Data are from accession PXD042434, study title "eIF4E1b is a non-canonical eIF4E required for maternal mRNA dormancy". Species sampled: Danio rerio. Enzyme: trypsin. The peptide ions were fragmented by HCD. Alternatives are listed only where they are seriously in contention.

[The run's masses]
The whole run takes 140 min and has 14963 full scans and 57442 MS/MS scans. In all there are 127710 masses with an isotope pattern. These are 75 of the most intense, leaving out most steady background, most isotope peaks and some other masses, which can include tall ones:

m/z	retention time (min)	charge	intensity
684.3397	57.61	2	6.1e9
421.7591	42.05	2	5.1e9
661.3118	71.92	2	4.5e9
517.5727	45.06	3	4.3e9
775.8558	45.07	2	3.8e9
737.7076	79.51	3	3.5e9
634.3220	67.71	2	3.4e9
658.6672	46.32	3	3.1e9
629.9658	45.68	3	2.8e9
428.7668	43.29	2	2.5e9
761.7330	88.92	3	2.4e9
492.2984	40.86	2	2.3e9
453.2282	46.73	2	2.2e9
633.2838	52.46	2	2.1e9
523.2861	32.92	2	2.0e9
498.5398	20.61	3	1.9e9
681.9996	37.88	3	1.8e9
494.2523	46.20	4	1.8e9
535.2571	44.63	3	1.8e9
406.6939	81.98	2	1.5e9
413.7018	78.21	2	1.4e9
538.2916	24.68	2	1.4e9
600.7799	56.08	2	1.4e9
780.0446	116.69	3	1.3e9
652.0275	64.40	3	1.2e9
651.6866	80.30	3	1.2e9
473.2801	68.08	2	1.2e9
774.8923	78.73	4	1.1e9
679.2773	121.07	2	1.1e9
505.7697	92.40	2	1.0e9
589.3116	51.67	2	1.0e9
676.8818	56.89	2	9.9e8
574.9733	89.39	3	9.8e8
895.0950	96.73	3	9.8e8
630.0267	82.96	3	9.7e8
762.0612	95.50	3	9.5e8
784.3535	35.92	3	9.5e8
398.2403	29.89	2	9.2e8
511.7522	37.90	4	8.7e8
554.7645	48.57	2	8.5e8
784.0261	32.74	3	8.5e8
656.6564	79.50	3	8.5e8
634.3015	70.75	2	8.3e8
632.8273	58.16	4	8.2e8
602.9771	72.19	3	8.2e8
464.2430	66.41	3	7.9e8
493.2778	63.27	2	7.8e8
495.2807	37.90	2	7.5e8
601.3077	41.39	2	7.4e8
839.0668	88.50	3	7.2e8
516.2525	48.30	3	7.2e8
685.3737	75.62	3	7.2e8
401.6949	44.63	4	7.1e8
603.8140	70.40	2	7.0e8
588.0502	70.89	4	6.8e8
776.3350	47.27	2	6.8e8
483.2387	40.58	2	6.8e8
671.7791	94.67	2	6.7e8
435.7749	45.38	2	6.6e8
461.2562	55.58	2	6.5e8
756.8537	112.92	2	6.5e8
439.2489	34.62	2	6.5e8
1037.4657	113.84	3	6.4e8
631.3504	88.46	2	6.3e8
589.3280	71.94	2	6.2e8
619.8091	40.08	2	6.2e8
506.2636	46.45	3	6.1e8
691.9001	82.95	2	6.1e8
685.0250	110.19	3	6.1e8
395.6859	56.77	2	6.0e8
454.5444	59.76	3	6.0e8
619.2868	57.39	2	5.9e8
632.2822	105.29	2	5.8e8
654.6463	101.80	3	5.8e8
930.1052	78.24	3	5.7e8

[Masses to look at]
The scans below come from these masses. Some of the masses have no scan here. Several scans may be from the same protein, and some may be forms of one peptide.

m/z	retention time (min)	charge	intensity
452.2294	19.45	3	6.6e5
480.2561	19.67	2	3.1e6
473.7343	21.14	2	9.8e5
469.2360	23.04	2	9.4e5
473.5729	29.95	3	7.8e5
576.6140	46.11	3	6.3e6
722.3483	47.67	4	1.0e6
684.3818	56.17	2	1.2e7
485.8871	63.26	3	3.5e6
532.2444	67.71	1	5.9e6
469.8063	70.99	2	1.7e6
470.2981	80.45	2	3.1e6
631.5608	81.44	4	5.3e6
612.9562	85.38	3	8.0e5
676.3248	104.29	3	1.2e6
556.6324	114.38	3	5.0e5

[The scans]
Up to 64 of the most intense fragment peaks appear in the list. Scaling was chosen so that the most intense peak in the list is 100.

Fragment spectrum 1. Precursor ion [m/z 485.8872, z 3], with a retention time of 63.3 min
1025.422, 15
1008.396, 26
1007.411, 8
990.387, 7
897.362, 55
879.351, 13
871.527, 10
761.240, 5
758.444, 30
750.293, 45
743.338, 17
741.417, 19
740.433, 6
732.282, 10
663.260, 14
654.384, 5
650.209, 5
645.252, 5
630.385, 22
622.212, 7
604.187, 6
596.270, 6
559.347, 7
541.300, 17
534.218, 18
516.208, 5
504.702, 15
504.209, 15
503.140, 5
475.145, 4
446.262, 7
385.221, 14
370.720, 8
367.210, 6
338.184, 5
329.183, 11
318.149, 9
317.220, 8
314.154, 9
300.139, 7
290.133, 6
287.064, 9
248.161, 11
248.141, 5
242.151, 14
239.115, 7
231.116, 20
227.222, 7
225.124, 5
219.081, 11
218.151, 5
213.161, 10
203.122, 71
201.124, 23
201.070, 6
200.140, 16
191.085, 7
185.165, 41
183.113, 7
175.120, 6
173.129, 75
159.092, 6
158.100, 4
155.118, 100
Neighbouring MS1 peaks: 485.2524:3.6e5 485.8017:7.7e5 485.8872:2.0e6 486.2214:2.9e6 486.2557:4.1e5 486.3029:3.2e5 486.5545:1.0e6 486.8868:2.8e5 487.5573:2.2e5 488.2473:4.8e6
Proposed sequence: VMSLQFSEC[+45.9877]HTK, fairly high
Protein: Uncharacterized protein isoform X1 (g3bp2b, A0AC58IJB4)
Labelled peaks:
a2 203.122
y7 897.362
y6 750.293
y8-NH3 1008.396
b2 231.116
y4 534.218
y8-NH3++ 504.702
y8-H2O++ 504.209
y8 1025.422
y5 663.260
y3 385.221
y7-H2O 879.351
y2 248.161
int SLQ 329.183
y6-H2O 732.282
b3 318.149
y8-H2O 1007.411
b3-H2O 300.139
y3-H2O 367.210
int SEC[+45.9877]H 503.140
y5-H2O 645.252
y4-H2O 516.208

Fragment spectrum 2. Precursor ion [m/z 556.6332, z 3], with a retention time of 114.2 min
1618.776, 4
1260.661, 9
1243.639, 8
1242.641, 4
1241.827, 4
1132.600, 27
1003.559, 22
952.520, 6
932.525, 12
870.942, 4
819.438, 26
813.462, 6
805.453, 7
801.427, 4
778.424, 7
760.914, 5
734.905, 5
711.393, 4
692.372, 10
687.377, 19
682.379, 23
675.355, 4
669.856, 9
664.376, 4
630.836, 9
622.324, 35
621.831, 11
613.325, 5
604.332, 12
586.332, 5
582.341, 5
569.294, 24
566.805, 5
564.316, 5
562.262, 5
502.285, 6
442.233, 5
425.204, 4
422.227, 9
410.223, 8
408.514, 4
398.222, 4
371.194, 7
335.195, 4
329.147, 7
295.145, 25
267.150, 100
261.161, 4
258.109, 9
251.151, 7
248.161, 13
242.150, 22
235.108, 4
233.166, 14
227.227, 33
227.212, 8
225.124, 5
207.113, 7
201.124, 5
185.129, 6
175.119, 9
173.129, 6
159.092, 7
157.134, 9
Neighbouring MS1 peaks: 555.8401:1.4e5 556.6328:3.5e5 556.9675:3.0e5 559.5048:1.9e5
Proposed sequence: FFLQEALHLFSSTK, high
Protein: Atlastin-3 isoform X1 (atl3, A0AC58H670)
Labelled peaks:
a2 267.150
y11-NH3++ 622.324
y10 1132.600
y7 819.438
b2 295.145
y5 569.294
y6 682.379
int LQ 242.150
y9 1003.559
y12++ 687.377
int FL-CO 233.166
y2 248.161
y8 932.525
y11-H2O++ 621.831
y11++ 630.836
int QE 258.109
y11 1260.661
y4 422.227
int AL-CO 157.134
y7++ 410.223
y11-NH3 1243.639
int QEA 329.147
int LH 251.151
int LQE 371.194
y3-H2O++ 159.092
int FS-CO 207.113
y9++ 502.285
int AL 185.129
y13++ 760.914
int LQEA 442.233
y10++ 566.805
y3 335.195
y7-H2O 801.427
int FL 261.161
int FS 235.108
int HLF 398.222
y11-H2O 1242.641

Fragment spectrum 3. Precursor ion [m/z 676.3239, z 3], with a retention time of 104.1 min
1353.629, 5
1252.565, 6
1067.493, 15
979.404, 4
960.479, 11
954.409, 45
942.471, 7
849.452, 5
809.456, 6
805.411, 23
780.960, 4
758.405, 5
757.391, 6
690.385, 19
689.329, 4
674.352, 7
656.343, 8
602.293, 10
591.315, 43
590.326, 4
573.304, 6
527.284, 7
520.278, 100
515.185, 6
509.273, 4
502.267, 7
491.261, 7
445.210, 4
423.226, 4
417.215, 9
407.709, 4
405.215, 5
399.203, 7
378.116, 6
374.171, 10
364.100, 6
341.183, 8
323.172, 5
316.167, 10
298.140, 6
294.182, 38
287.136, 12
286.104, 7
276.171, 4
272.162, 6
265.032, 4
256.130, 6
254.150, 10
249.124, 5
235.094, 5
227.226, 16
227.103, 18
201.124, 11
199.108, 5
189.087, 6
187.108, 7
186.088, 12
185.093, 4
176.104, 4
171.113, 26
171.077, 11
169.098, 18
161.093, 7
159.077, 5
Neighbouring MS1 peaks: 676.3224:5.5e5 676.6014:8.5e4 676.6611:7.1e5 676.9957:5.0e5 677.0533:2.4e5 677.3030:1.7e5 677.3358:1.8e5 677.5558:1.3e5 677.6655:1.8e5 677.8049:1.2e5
Proposed sequence: VATSPAFTGQLC[+45.9877]DVAPEFK, fairly high
Protein: Atlastin-3 isoform X1 (atl3, A0AC58H670)
Labelled peaks:
y4 520.278
y8 954.409
y5 591.315
y2 294.182
b2 171.113
y7 805.411
y6 690.385
int PE 227.103
int PA 169.098
y9 1067.493
int GQ 186.088
int TGQ 287.136
int TS-H2O 171.077
b10 960.479
int PEF 374.171
int PAF 316.167
b3-H2O 254.150
int PAFTGQ 602.293
int PAFT 417.215
b7-H2O 656.343
b4-H2O 341.183
b7 674.352
b10-H2O 942.471
b6 527.284
y4-H2O 502.267
int TS-CO 161.093
int SPA 256.130
int APE 298.140
int LC[+45.9877]D 378.116
b8-H2O 757.391
y5-H2O 573.304
y11 1252.565
b3 272.162
int TS 189.087
int C[+45.9877]DV 364.100
int PE-CO 199.108
int TG 159.077
y3-H2O 405.215
y12 1353.629
int FT 249.124
y2-H2O 276.171
y3 423.226
int SP 185.093
int C[+45.9877]D 265.032
int APEF 445.210
b6-H2O 509.273

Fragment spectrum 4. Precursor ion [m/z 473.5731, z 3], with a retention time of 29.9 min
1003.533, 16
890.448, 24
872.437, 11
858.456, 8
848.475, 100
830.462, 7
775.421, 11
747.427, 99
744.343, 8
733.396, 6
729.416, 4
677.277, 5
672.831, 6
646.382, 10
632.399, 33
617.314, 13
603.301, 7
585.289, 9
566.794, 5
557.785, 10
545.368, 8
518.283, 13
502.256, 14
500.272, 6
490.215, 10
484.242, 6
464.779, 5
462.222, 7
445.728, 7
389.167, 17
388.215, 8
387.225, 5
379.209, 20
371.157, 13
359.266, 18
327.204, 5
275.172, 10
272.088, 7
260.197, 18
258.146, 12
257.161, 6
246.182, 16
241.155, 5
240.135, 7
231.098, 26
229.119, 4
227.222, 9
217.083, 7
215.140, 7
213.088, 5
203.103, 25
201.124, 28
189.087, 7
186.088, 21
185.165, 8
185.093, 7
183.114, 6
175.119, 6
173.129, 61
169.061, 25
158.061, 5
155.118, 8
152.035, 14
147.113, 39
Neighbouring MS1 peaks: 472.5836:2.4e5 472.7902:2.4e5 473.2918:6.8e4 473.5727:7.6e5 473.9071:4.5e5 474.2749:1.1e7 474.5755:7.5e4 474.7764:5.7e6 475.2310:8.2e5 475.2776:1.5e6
Proposed sequence: GQTELDEKEELK, high
Protein: Protein KRI1 homolog (kri1, Q6DRJ4)
Labelled peaks:
y1 147.113
b2-NH3 169.061
y7 890.448
b2 186.088
y6-H2O++ 379.209
y2 260.197
y8 1003.533
y4 518.283
y10++ 617.314
y6 775.421
y7-H2O 872.437
y5 646.382
y9-H2O++ 557.785
y6++ 388.215
y7++ 445.728
y11-NH3++ 672.831
y4-H2O 500.272
y9++ 566.794
Likely co-fragmented peptide: VTDSSVIVK [z=2] - b2 201.124, y2 246.182, y3 359.266, b5 490.215, y5 545.368, y6 632.399, y7 747.427, y8 848.475

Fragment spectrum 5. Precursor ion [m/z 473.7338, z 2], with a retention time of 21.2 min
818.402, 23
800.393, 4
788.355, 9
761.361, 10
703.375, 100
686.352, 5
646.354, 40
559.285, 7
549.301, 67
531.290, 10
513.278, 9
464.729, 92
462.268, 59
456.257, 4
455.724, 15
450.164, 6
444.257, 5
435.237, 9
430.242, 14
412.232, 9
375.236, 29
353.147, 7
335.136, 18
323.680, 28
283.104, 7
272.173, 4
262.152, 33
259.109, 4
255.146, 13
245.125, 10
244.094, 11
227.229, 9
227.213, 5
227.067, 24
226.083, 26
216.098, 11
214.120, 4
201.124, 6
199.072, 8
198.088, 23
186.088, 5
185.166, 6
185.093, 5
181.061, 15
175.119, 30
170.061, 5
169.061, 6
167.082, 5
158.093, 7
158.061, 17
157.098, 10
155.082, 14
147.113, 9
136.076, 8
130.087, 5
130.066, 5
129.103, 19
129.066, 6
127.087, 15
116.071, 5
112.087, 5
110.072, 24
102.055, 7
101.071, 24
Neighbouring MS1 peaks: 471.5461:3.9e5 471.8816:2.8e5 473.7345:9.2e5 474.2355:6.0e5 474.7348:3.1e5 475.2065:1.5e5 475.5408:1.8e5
Proposed sequence: QDGPSSLSR, high
Protein: Uncharacterized protein isoform X1 (g3bp2b, A0AC58IJB4)
Labelled peaks:
y7 703.375
p-H2O++ 464.729
y5 549.301
y4 462.268
y6 646.354
y2 262.152
y1 175.119
y3 375.236
y6++ 323.680
b2-H2O 226.083
a1 101.071
b2-NH3 227.067
y8 818.402
int GP-CO 127.087
int GP 155.082
a2 216.098
b2 244.094
y2-NH3 245.125
int PS-CO 157.098
y5-H2O 531.290
y1-NH3 158.093
b3-H2O 283.104
int SL 201.124
int PS 185.093
y7-NH3 686.352
imm R-NH3 112.087
y4-H2O 444.257
int PS-H2O 167.082
y8-H2O 800.393

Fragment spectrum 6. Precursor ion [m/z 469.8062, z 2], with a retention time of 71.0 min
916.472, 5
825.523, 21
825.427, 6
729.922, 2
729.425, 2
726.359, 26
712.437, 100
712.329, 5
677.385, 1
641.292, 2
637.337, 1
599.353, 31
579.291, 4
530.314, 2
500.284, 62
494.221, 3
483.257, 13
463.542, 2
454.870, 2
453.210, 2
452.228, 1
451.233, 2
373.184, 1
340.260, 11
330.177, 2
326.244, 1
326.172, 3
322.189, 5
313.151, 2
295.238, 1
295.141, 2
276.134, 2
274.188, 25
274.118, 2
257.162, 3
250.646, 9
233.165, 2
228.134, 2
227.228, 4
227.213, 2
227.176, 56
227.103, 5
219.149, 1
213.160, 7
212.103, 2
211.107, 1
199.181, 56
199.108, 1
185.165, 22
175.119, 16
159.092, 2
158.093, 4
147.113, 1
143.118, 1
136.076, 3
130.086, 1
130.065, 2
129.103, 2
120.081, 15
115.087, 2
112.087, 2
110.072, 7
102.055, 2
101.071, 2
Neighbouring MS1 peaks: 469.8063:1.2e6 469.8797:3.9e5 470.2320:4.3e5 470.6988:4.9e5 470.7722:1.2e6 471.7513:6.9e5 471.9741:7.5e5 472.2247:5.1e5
Proposed sequence: ILLVPEVR, high
Protein: Atlastin-3 isoform X1 (atl3, A0AC58H670)
Labelled peaks:
y6 712.437
y4 500.284
b2 227.176
a2 199.181
y5 599.353
y2 274.188
int LV-CO 185.165
y7 825.523
y1 175.119
y4-NH3 483.257
b3 340.260
y4++ 250.646
int LV 213.160
int PE 227.103
y1-NH3 158.093
int VPE 326.172
y2-NH3 257.162
imm E 102.055
imm R-NH3 112.087
int PE-CO 199.108
int LLV 326.244

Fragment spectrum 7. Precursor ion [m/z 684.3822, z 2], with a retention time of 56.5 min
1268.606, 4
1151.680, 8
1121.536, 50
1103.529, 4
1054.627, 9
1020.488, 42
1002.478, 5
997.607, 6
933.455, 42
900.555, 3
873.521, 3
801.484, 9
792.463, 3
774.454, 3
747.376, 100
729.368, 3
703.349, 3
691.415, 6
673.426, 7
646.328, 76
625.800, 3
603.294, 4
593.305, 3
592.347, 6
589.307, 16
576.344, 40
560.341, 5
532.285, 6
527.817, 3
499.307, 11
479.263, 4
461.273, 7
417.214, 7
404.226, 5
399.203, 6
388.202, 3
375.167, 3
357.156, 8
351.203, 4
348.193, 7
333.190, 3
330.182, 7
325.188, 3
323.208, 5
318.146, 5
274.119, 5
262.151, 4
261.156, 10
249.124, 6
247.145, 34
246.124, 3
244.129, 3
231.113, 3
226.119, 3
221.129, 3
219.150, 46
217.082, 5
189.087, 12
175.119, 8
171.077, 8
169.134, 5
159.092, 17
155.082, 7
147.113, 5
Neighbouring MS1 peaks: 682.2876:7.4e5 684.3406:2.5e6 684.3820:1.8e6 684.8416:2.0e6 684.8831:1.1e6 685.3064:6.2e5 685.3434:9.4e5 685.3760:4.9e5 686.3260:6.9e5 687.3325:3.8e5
Proposed sequence: SEPGPVQIVTVNK, high
Protein: Atlastin-3 isoform X1 (atl3, A0AC58H670)
Labelled peaks:
y11++ 576.344
a2 189.087
y9++ 499.307
y2 261.156
y7 801.484
y10 1054.627
y11 1151.680
y4 461.273
y6 673.426
y9 997.607
y5 560.341
y1 147.113
b2 217.082
y2-NH3 244.129
y10++ 527.817
y8 900.555
Likely co-fragmented peptide: VFTSWTGGGAAASR [z=2] - y1 175.119, b2 247.145, y2 262.151, y3 333.190, b3 348.193, y4 404.226, y6 532.285, y7 589.307, y8 646.328, y9 747.376, y10 933.455, y11 1020.488, y12 1121.536, y13 1268.606

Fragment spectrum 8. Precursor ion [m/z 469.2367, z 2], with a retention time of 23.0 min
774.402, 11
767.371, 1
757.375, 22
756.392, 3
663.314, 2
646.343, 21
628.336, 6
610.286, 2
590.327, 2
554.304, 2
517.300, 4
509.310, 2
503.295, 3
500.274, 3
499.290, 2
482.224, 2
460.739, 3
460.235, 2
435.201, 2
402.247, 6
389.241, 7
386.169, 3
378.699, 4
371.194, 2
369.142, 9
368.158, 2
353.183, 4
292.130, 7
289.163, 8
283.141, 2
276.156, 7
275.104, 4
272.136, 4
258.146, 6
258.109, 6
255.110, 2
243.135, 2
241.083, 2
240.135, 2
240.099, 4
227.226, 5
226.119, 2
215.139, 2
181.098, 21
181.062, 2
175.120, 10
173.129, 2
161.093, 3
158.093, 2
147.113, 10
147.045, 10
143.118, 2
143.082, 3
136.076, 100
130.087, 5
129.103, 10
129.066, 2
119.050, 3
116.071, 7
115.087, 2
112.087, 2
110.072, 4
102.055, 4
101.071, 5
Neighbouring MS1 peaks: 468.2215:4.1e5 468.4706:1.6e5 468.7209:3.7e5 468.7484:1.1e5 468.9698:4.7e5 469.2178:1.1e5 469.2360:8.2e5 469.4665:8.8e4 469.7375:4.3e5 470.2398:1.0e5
Proposed sequence: YQEQLEK, high
Protein: Atlastin-3 isoform X1 (atl3, A0AC58H670)
Labelled peaks:
imm Y 136.076
y6-NH3 757.375
y5 646.343
y6 774.402
y1 147.113
y1-H2O 129.103
y2 276.156
y3 389.241
b2 292.130
y2-H2O 258.146
y5-H2O 628.336
int QE 258.109
y1-NH3 130.087
imm Q 101.071
b2-NH3 275.104
y6-H2O++ 378.699
y4 517.300
imm E 102.055
int EQL-H2O 353.183
int QE-H2O 240.099
y4-NH3 500.274
y6-H2O 756.392
int QEQ 386.169
int LE 243.135
int EQL 371.194
y4-H2O 499.290
p-H2O++ 460.235
int LE-CO 215.139
int QEQ-H2O 368.158

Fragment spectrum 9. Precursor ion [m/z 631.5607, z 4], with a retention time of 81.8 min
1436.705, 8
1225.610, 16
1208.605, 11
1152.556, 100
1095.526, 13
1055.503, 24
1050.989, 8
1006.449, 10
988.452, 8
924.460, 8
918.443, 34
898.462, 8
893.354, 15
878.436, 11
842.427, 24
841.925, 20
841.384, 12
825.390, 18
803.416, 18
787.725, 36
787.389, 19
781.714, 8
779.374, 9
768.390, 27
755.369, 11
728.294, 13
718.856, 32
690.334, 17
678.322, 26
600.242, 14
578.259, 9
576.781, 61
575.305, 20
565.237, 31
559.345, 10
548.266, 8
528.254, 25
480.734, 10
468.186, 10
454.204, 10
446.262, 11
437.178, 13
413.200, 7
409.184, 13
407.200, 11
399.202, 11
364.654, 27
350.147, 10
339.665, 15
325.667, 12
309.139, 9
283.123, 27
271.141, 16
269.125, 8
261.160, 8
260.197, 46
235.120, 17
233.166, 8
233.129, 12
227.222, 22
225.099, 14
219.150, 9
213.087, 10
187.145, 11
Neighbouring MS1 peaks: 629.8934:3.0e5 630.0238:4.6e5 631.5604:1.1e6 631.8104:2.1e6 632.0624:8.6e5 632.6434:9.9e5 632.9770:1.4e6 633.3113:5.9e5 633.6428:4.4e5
Proposed sequence: YPDSHQLFVGNLPHDIDEGELK, high
Protein: Uncharacterized protein isoform X1 (g3bp2b, A0AC58IJB4)
Labelled peaks:
y10 1152.556
y10++ 576.781
y2 260.197
y21+++ iso1 787.725
y8 918.443
y13++ 718.856
int PDSHQ 565.237
b6++ 364.654
y14++ 768.390
int PDSHQL 678.322
y9++ 528.254
y15++ iso1 842.427
y9 1055.503
y15++ 841.925
y5 575.305
y21+++ 787.389
y7 803.416
int PH 235.120
y6 690.334
int VGN 271.141
int SH 225.099
b5 600.242
b6 728.294
int PDSH 437.178
a2 233.129
b7 841.384
y4 446.262
int PHD 350.147
int DSHQ 468.186
int PD 213.087
int PHDID 578.259
y13 1436.705
y16++ 898.462
int LF 261.160
int LF-CO 233.166
b8 988.452

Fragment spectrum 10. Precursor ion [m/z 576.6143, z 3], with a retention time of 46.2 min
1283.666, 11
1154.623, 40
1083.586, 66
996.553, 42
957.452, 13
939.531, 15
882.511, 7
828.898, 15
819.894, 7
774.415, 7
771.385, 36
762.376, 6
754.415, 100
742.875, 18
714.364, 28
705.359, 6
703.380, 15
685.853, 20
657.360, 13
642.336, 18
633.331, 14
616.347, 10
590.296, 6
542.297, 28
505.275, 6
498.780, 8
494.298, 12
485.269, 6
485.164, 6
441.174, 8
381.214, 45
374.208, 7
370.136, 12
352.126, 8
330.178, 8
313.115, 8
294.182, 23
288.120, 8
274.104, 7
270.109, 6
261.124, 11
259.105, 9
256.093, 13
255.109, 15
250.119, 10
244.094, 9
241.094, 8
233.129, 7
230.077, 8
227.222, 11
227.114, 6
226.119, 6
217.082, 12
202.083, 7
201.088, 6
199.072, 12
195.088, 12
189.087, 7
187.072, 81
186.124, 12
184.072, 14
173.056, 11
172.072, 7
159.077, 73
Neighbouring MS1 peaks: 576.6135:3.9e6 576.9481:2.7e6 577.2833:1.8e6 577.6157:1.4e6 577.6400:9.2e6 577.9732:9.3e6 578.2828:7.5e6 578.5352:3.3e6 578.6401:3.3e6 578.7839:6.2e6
Proposed sequence: ADGGGSEASGGKPYISFK, high
Protein: Uncharacterized protein isoform X1 (g3bp2b, A0AC58IJB4)
Labelled peaks:
y6 754.415
b2 187.072
a2 159.077
y10 1083.586
y3 381.214
y9 996.553
y11 1154.623
y16++ 771.385
y10++ 542.297
y14++ 714.364
y2 294.182
y13++ 685.853
y15++ 742.875
y12++ 642.336
y8 939.531
y17++ 828.898
int GGS-H2O 184.072
y12-H2O++ 633.331
int GSE-H2O 256.093
y5 657.360
int SE 217.082
int SE-H2O 199.072
y4 494.298
int GK 186.124
int DG 173.056
int PY 261.124
y12 1283.666
int GGGS 259.105
b3 244.094
int SGGK 330.178
int DGG 230.077
int SEA 288.120
y9++ 498.780
y7 882.511
y17-H2O++ 819.894
int GSE 274.104
int GGS 202.083
int PYI 374.208
int SE-CO 189.087
int GGG 172.072
int PY-CO 233.129
y14-H2O++ 705.359
int EA 201.088
int SEA-H2O 270.109
y16-H2O++ 762.376

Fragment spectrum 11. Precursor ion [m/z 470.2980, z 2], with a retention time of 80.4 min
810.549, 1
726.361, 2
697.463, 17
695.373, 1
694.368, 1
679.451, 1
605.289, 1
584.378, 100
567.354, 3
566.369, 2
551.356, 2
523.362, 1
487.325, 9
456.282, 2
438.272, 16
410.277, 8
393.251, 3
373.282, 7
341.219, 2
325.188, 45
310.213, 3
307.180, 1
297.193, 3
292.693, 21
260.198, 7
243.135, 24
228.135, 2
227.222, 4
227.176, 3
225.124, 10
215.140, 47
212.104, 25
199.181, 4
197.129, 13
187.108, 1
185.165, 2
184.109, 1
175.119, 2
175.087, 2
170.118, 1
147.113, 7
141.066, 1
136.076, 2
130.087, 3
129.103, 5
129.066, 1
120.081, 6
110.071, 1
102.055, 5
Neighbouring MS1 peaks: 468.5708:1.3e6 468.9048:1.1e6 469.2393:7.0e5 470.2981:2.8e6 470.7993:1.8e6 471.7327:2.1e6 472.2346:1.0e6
Proposed sequence: ELIPNLLK, high
Protein: Atlastin-3 isoform X1 (atl3, A0AC58H670)
Labelled peaks:
y5 584.378
a2 215.140
int IPN 325.188
int PN 212.104
b2 243.135
y5++ 292.693
y6 697.463
int LIPN 438.272
b2-H2O 225.124
y4 487.325
y3 373.282
y1 147.113
y2 260.198
a1 102.055
y1-H2O 129.103
int LI-CO 199.181
y1-NH3 130.087
int LI 227.176
y5-NH3 567.354
int NL 228.135
int NLL 341.219
int PN-CO 184.109
y7 810.549

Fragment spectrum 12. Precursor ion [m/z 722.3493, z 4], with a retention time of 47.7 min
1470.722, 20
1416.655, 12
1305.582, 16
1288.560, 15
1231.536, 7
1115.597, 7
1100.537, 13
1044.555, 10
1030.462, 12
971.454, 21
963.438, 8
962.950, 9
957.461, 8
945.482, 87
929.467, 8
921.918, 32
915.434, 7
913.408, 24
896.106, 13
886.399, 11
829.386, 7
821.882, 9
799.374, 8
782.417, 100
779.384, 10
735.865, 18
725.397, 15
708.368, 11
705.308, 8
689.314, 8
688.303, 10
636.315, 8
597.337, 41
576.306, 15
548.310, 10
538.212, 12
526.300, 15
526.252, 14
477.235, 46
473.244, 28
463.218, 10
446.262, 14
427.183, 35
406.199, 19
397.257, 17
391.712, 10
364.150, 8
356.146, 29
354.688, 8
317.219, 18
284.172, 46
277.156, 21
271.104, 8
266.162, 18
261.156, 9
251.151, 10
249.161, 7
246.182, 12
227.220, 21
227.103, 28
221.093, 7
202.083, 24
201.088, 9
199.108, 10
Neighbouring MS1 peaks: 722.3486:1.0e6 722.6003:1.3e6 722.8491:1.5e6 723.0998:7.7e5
Proposed sequence: NSSYVHGGLDSNGKPEEAVYGQAEIHK, high
Protein: Uncharacterized protein isoform X1 (g3bp2b, A0AC58IJB4)
Labelled peaks:
y7 782.417
y8 945.482
y2 284.172
y5 597.337
int PEEA 427.183
b18++ 921.918
int PEE 356.146
y8++ 473.244
int PE 227.103
b18-NH3++ 913.408
b2 202.083
b19++ 971.454
y13 1470.722
y2-H2O 266.162
y13++ 735.865
y3 397.257
b13 1288.560
y4 526.300
y6 725.397
int PEEAV 526.252
b14 1416.655
b10 1030.462
b17++ 886.399
y6-NH3 708.368
int EAVY 463.218
b6 688.303
y9 1044.555
y7++ 391.712
y22+++ 779.384
int IH 251.151
int PE-CO 199.108
int EA 201.088
b16++ 821.882
y6-NH3++ 354.688
b3-H2O 271.104
int PEEAVY 689.314
y10 1115.597
b12 1231.536
int YG 221.093
b9 915.434

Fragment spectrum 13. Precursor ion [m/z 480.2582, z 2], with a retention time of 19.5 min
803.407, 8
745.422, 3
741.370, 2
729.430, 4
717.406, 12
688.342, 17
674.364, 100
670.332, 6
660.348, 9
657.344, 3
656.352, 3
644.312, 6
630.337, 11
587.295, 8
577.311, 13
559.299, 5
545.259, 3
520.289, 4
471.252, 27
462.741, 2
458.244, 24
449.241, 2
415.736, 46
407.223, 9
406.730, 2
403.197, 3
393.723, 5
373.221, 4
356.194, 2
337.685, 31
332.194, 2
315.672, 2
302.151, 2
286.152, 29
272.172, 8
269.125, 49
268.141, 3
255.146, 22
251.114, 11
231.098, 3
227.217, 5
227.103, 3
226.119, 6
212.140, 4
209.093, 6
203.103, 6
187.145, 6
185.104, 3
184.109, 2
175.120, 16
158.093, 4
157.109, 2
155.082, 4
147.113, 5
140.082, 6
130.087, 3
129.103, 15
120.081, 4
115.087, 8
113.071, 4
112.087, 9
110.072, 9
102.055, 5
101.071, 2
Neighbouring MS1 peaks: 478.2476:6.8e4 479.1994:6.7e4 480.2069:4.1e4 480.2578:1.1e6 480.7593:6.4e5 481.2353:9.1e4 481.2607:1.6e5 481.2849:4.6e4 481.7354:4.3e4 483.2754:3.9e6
Proposed sequence: ERPGFTPR, high
Protein: Uncharacterized protein isoform X1 (g3bp2b, A0AC58IJB4)
Labelled peaks:
y6 674.364
b2-NH3 269.125
y7++ 415.736
y6++ 337.685
b2 286.152
p-H2O++ 471.252
y2-NH3 255.146
b6 688.342
y1 175.120
y5 577.311
y7-NH3++ 407.223
imm R-NH3 112.087
a6 660.348
b5 587.295
y2 272.172
b6-H2O 670.332
a1 102.055
y5-H2O 559.299
y1-NH3 158.093
y3 373.221
y4 520.289
int PG 155.082
imm F 120.081
y6-H2O 656.352
int PGFT 403.197
b2-H2O 268.141
y3-NH3 356.194
int PGF 302.151
y7-H2O++ 406.730
y1-H2O 157.109

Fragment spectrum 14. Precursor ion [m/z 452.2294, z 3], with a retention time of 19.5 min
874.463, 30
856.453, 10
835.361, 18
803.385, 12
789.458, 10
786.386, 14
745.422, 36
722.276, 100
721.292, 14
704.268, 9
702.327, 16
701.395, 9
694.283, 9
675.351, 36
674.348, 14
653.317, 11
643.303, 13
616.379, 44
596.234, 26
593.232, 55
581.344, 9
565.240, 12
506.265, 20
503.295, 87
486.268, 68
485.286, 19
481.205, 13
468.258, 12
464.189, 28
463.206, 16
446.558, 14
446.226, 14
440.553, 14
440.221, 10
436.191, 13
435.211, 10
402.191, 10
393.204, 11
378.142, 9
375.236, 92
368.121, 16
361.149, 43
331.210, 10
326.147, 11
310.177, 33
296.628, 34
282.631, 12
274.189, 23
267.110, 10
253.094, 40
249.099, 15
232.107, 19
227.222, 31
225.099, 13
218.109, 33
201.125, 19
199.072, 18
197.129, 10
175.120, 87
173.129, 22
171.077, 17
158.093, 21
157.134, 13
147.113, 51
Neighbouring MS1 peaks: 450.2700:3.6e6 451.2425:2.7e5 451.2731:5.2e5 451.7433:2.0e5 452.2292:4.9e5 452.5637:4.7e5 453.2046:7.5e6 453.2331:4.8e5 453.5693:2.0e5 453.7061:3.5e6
Proposed sequence: QSQHEELQTVR, high
Protein: Atlastin-3 isoform X1 (atl3, A0AC58H670)
Labelled peaks:
b6-NH3 722.276
y3 375.236
y4 503.295
y1 175.120
y4-NH3 486.268
b5-NH3 593.232
y5 616.379
b6-H2O++ 361.149
y6 745.422
b5-H2O++ 296.628
y7 874.463
b4-NH3 464.189
y2 274.189
int TV-CO 173.129
y1-NH3 158.093
y8++ 506.265
y4-H2O 485.286
int TV 201.125
b4-H2O++ 232.107
b7-NH3 835.361
b2-NH3 199.072
b4-H2O 463.206
int HE-H2O 249.099
p-NH3+++ 446.558
b6-H2O 721.292
p-H2O+++ 446.226
b3-H2O 326.147
int HE 267.110
y7-H2O 856.453

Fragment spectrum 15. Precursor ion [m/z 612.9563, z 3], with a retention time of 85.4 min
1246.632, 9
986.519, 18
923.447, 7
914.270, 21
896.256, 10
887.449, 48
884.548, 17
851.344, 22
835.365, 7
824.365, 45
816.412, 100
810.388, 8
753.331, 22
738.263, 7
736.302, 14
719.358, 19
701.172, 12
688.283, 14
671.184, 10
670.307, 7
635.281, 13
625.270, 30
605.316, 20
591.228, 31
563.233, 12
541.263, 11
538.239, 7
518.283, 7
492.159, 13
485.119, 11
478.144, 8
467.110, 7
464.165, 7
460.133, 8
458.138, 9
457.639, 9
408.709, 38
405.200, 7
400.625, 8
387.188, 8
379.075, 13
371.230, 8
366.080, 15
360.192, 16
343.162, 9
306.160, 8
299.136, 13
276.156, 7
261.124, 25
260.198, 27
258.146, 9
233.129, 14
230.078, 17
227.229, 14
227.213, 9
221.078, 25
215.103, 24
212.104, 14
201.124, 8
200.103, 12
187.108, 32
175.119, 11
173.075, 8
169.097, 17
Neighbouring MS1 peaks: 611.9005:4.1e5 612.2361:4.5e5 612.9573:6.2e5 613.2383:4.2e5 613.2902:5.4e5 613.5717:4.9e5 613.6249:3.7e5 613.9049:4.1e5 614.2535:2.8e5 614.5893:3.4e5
Proposed sequence: VC[+45.9877]GGDLPYVAPNSLEEK, fairly high
Protein: Atlastin-3 isoform X1 (atl3, A0AC58H670)
Labelled peaks:
y7 816.412
y8 887.449
y7++ 408.709
b6 591.228
a2 221.078
b8 851.344
y5 605.316
y6 719.358
y9 986.519
int GGD 230.078
int PYV 360.192
b7 688.283
int PNS 299.136
int C[+45.9877]GGD 379.075
a6 563.233
int PNSLE 541.263
int GGDL 343.162
y2-H2O 258.146
y11 1246.632
b5-H2O 460.133
b5 478.144
y3-H2O 387.188
y2 276.156
y3 405.200
int PNSLEE 670.307
y4 518.283

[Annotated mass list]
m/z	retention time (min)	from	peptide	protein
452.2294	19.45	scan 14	QSQHEELQTVR	atl3
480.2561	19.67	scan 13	ERPGFTPR	g3bp2b
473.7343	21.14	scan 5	QDGPSSLSR	g3bp2b
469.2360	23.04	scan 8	YQEQLEK	atl3
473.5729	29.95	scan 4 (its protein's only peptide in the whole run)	GQTELDEKEELK	kri1 (rests on one peptide)
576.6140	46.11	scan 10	ADGGGSEASGGKPYISFK	g3bp2b
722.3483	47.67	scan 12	NSSYVHGGLDSNGKPEEAVYGQAEIHK	g3bp2b
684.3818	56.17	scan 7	SEPGPVQIVTVNK	atl3
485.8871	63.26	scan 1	VMSLQFSEC[+45.9877]HTK	g3bp2b
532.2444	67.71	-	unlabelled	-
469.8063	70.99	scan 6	ILLVPEVR	atl3
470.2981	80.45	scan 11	ELIPNLLK	atl3
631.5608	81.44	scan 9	YPDSHQLFVGNLPHDIDEGELK	g3bp2b
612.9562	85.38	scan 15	VC[+45.9877]GGDLPYVAPNSLEEK	atl3
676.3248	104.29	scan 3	VATSPAFTGQLC[+45.9877]DVAPEFK	atl3
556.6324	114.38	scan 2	FFLQEALHLFSSTK	atl3

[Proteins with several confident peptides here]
- Scans 1, 5, 9, 10, 12 and 13: 6 peptides of Uncharacterized protein isoform X1 (g3bp2b, A0AC58IJB4). These scans cover residues 37-63, 65-76, 300-308, 313-320, 324-341 and 359-380 of its 501 residues.
- Scans 2, 3, 6, 7, 8, 11, 14 and 15: 8 peptides of Atlastin-3 isoform X1 (atl3, A0AC58H670). These scans cover residues 3-15, 30-37, 218-228, 250-268, 273-280, 348-364, 367-380 and 391-397 of its 513 residues.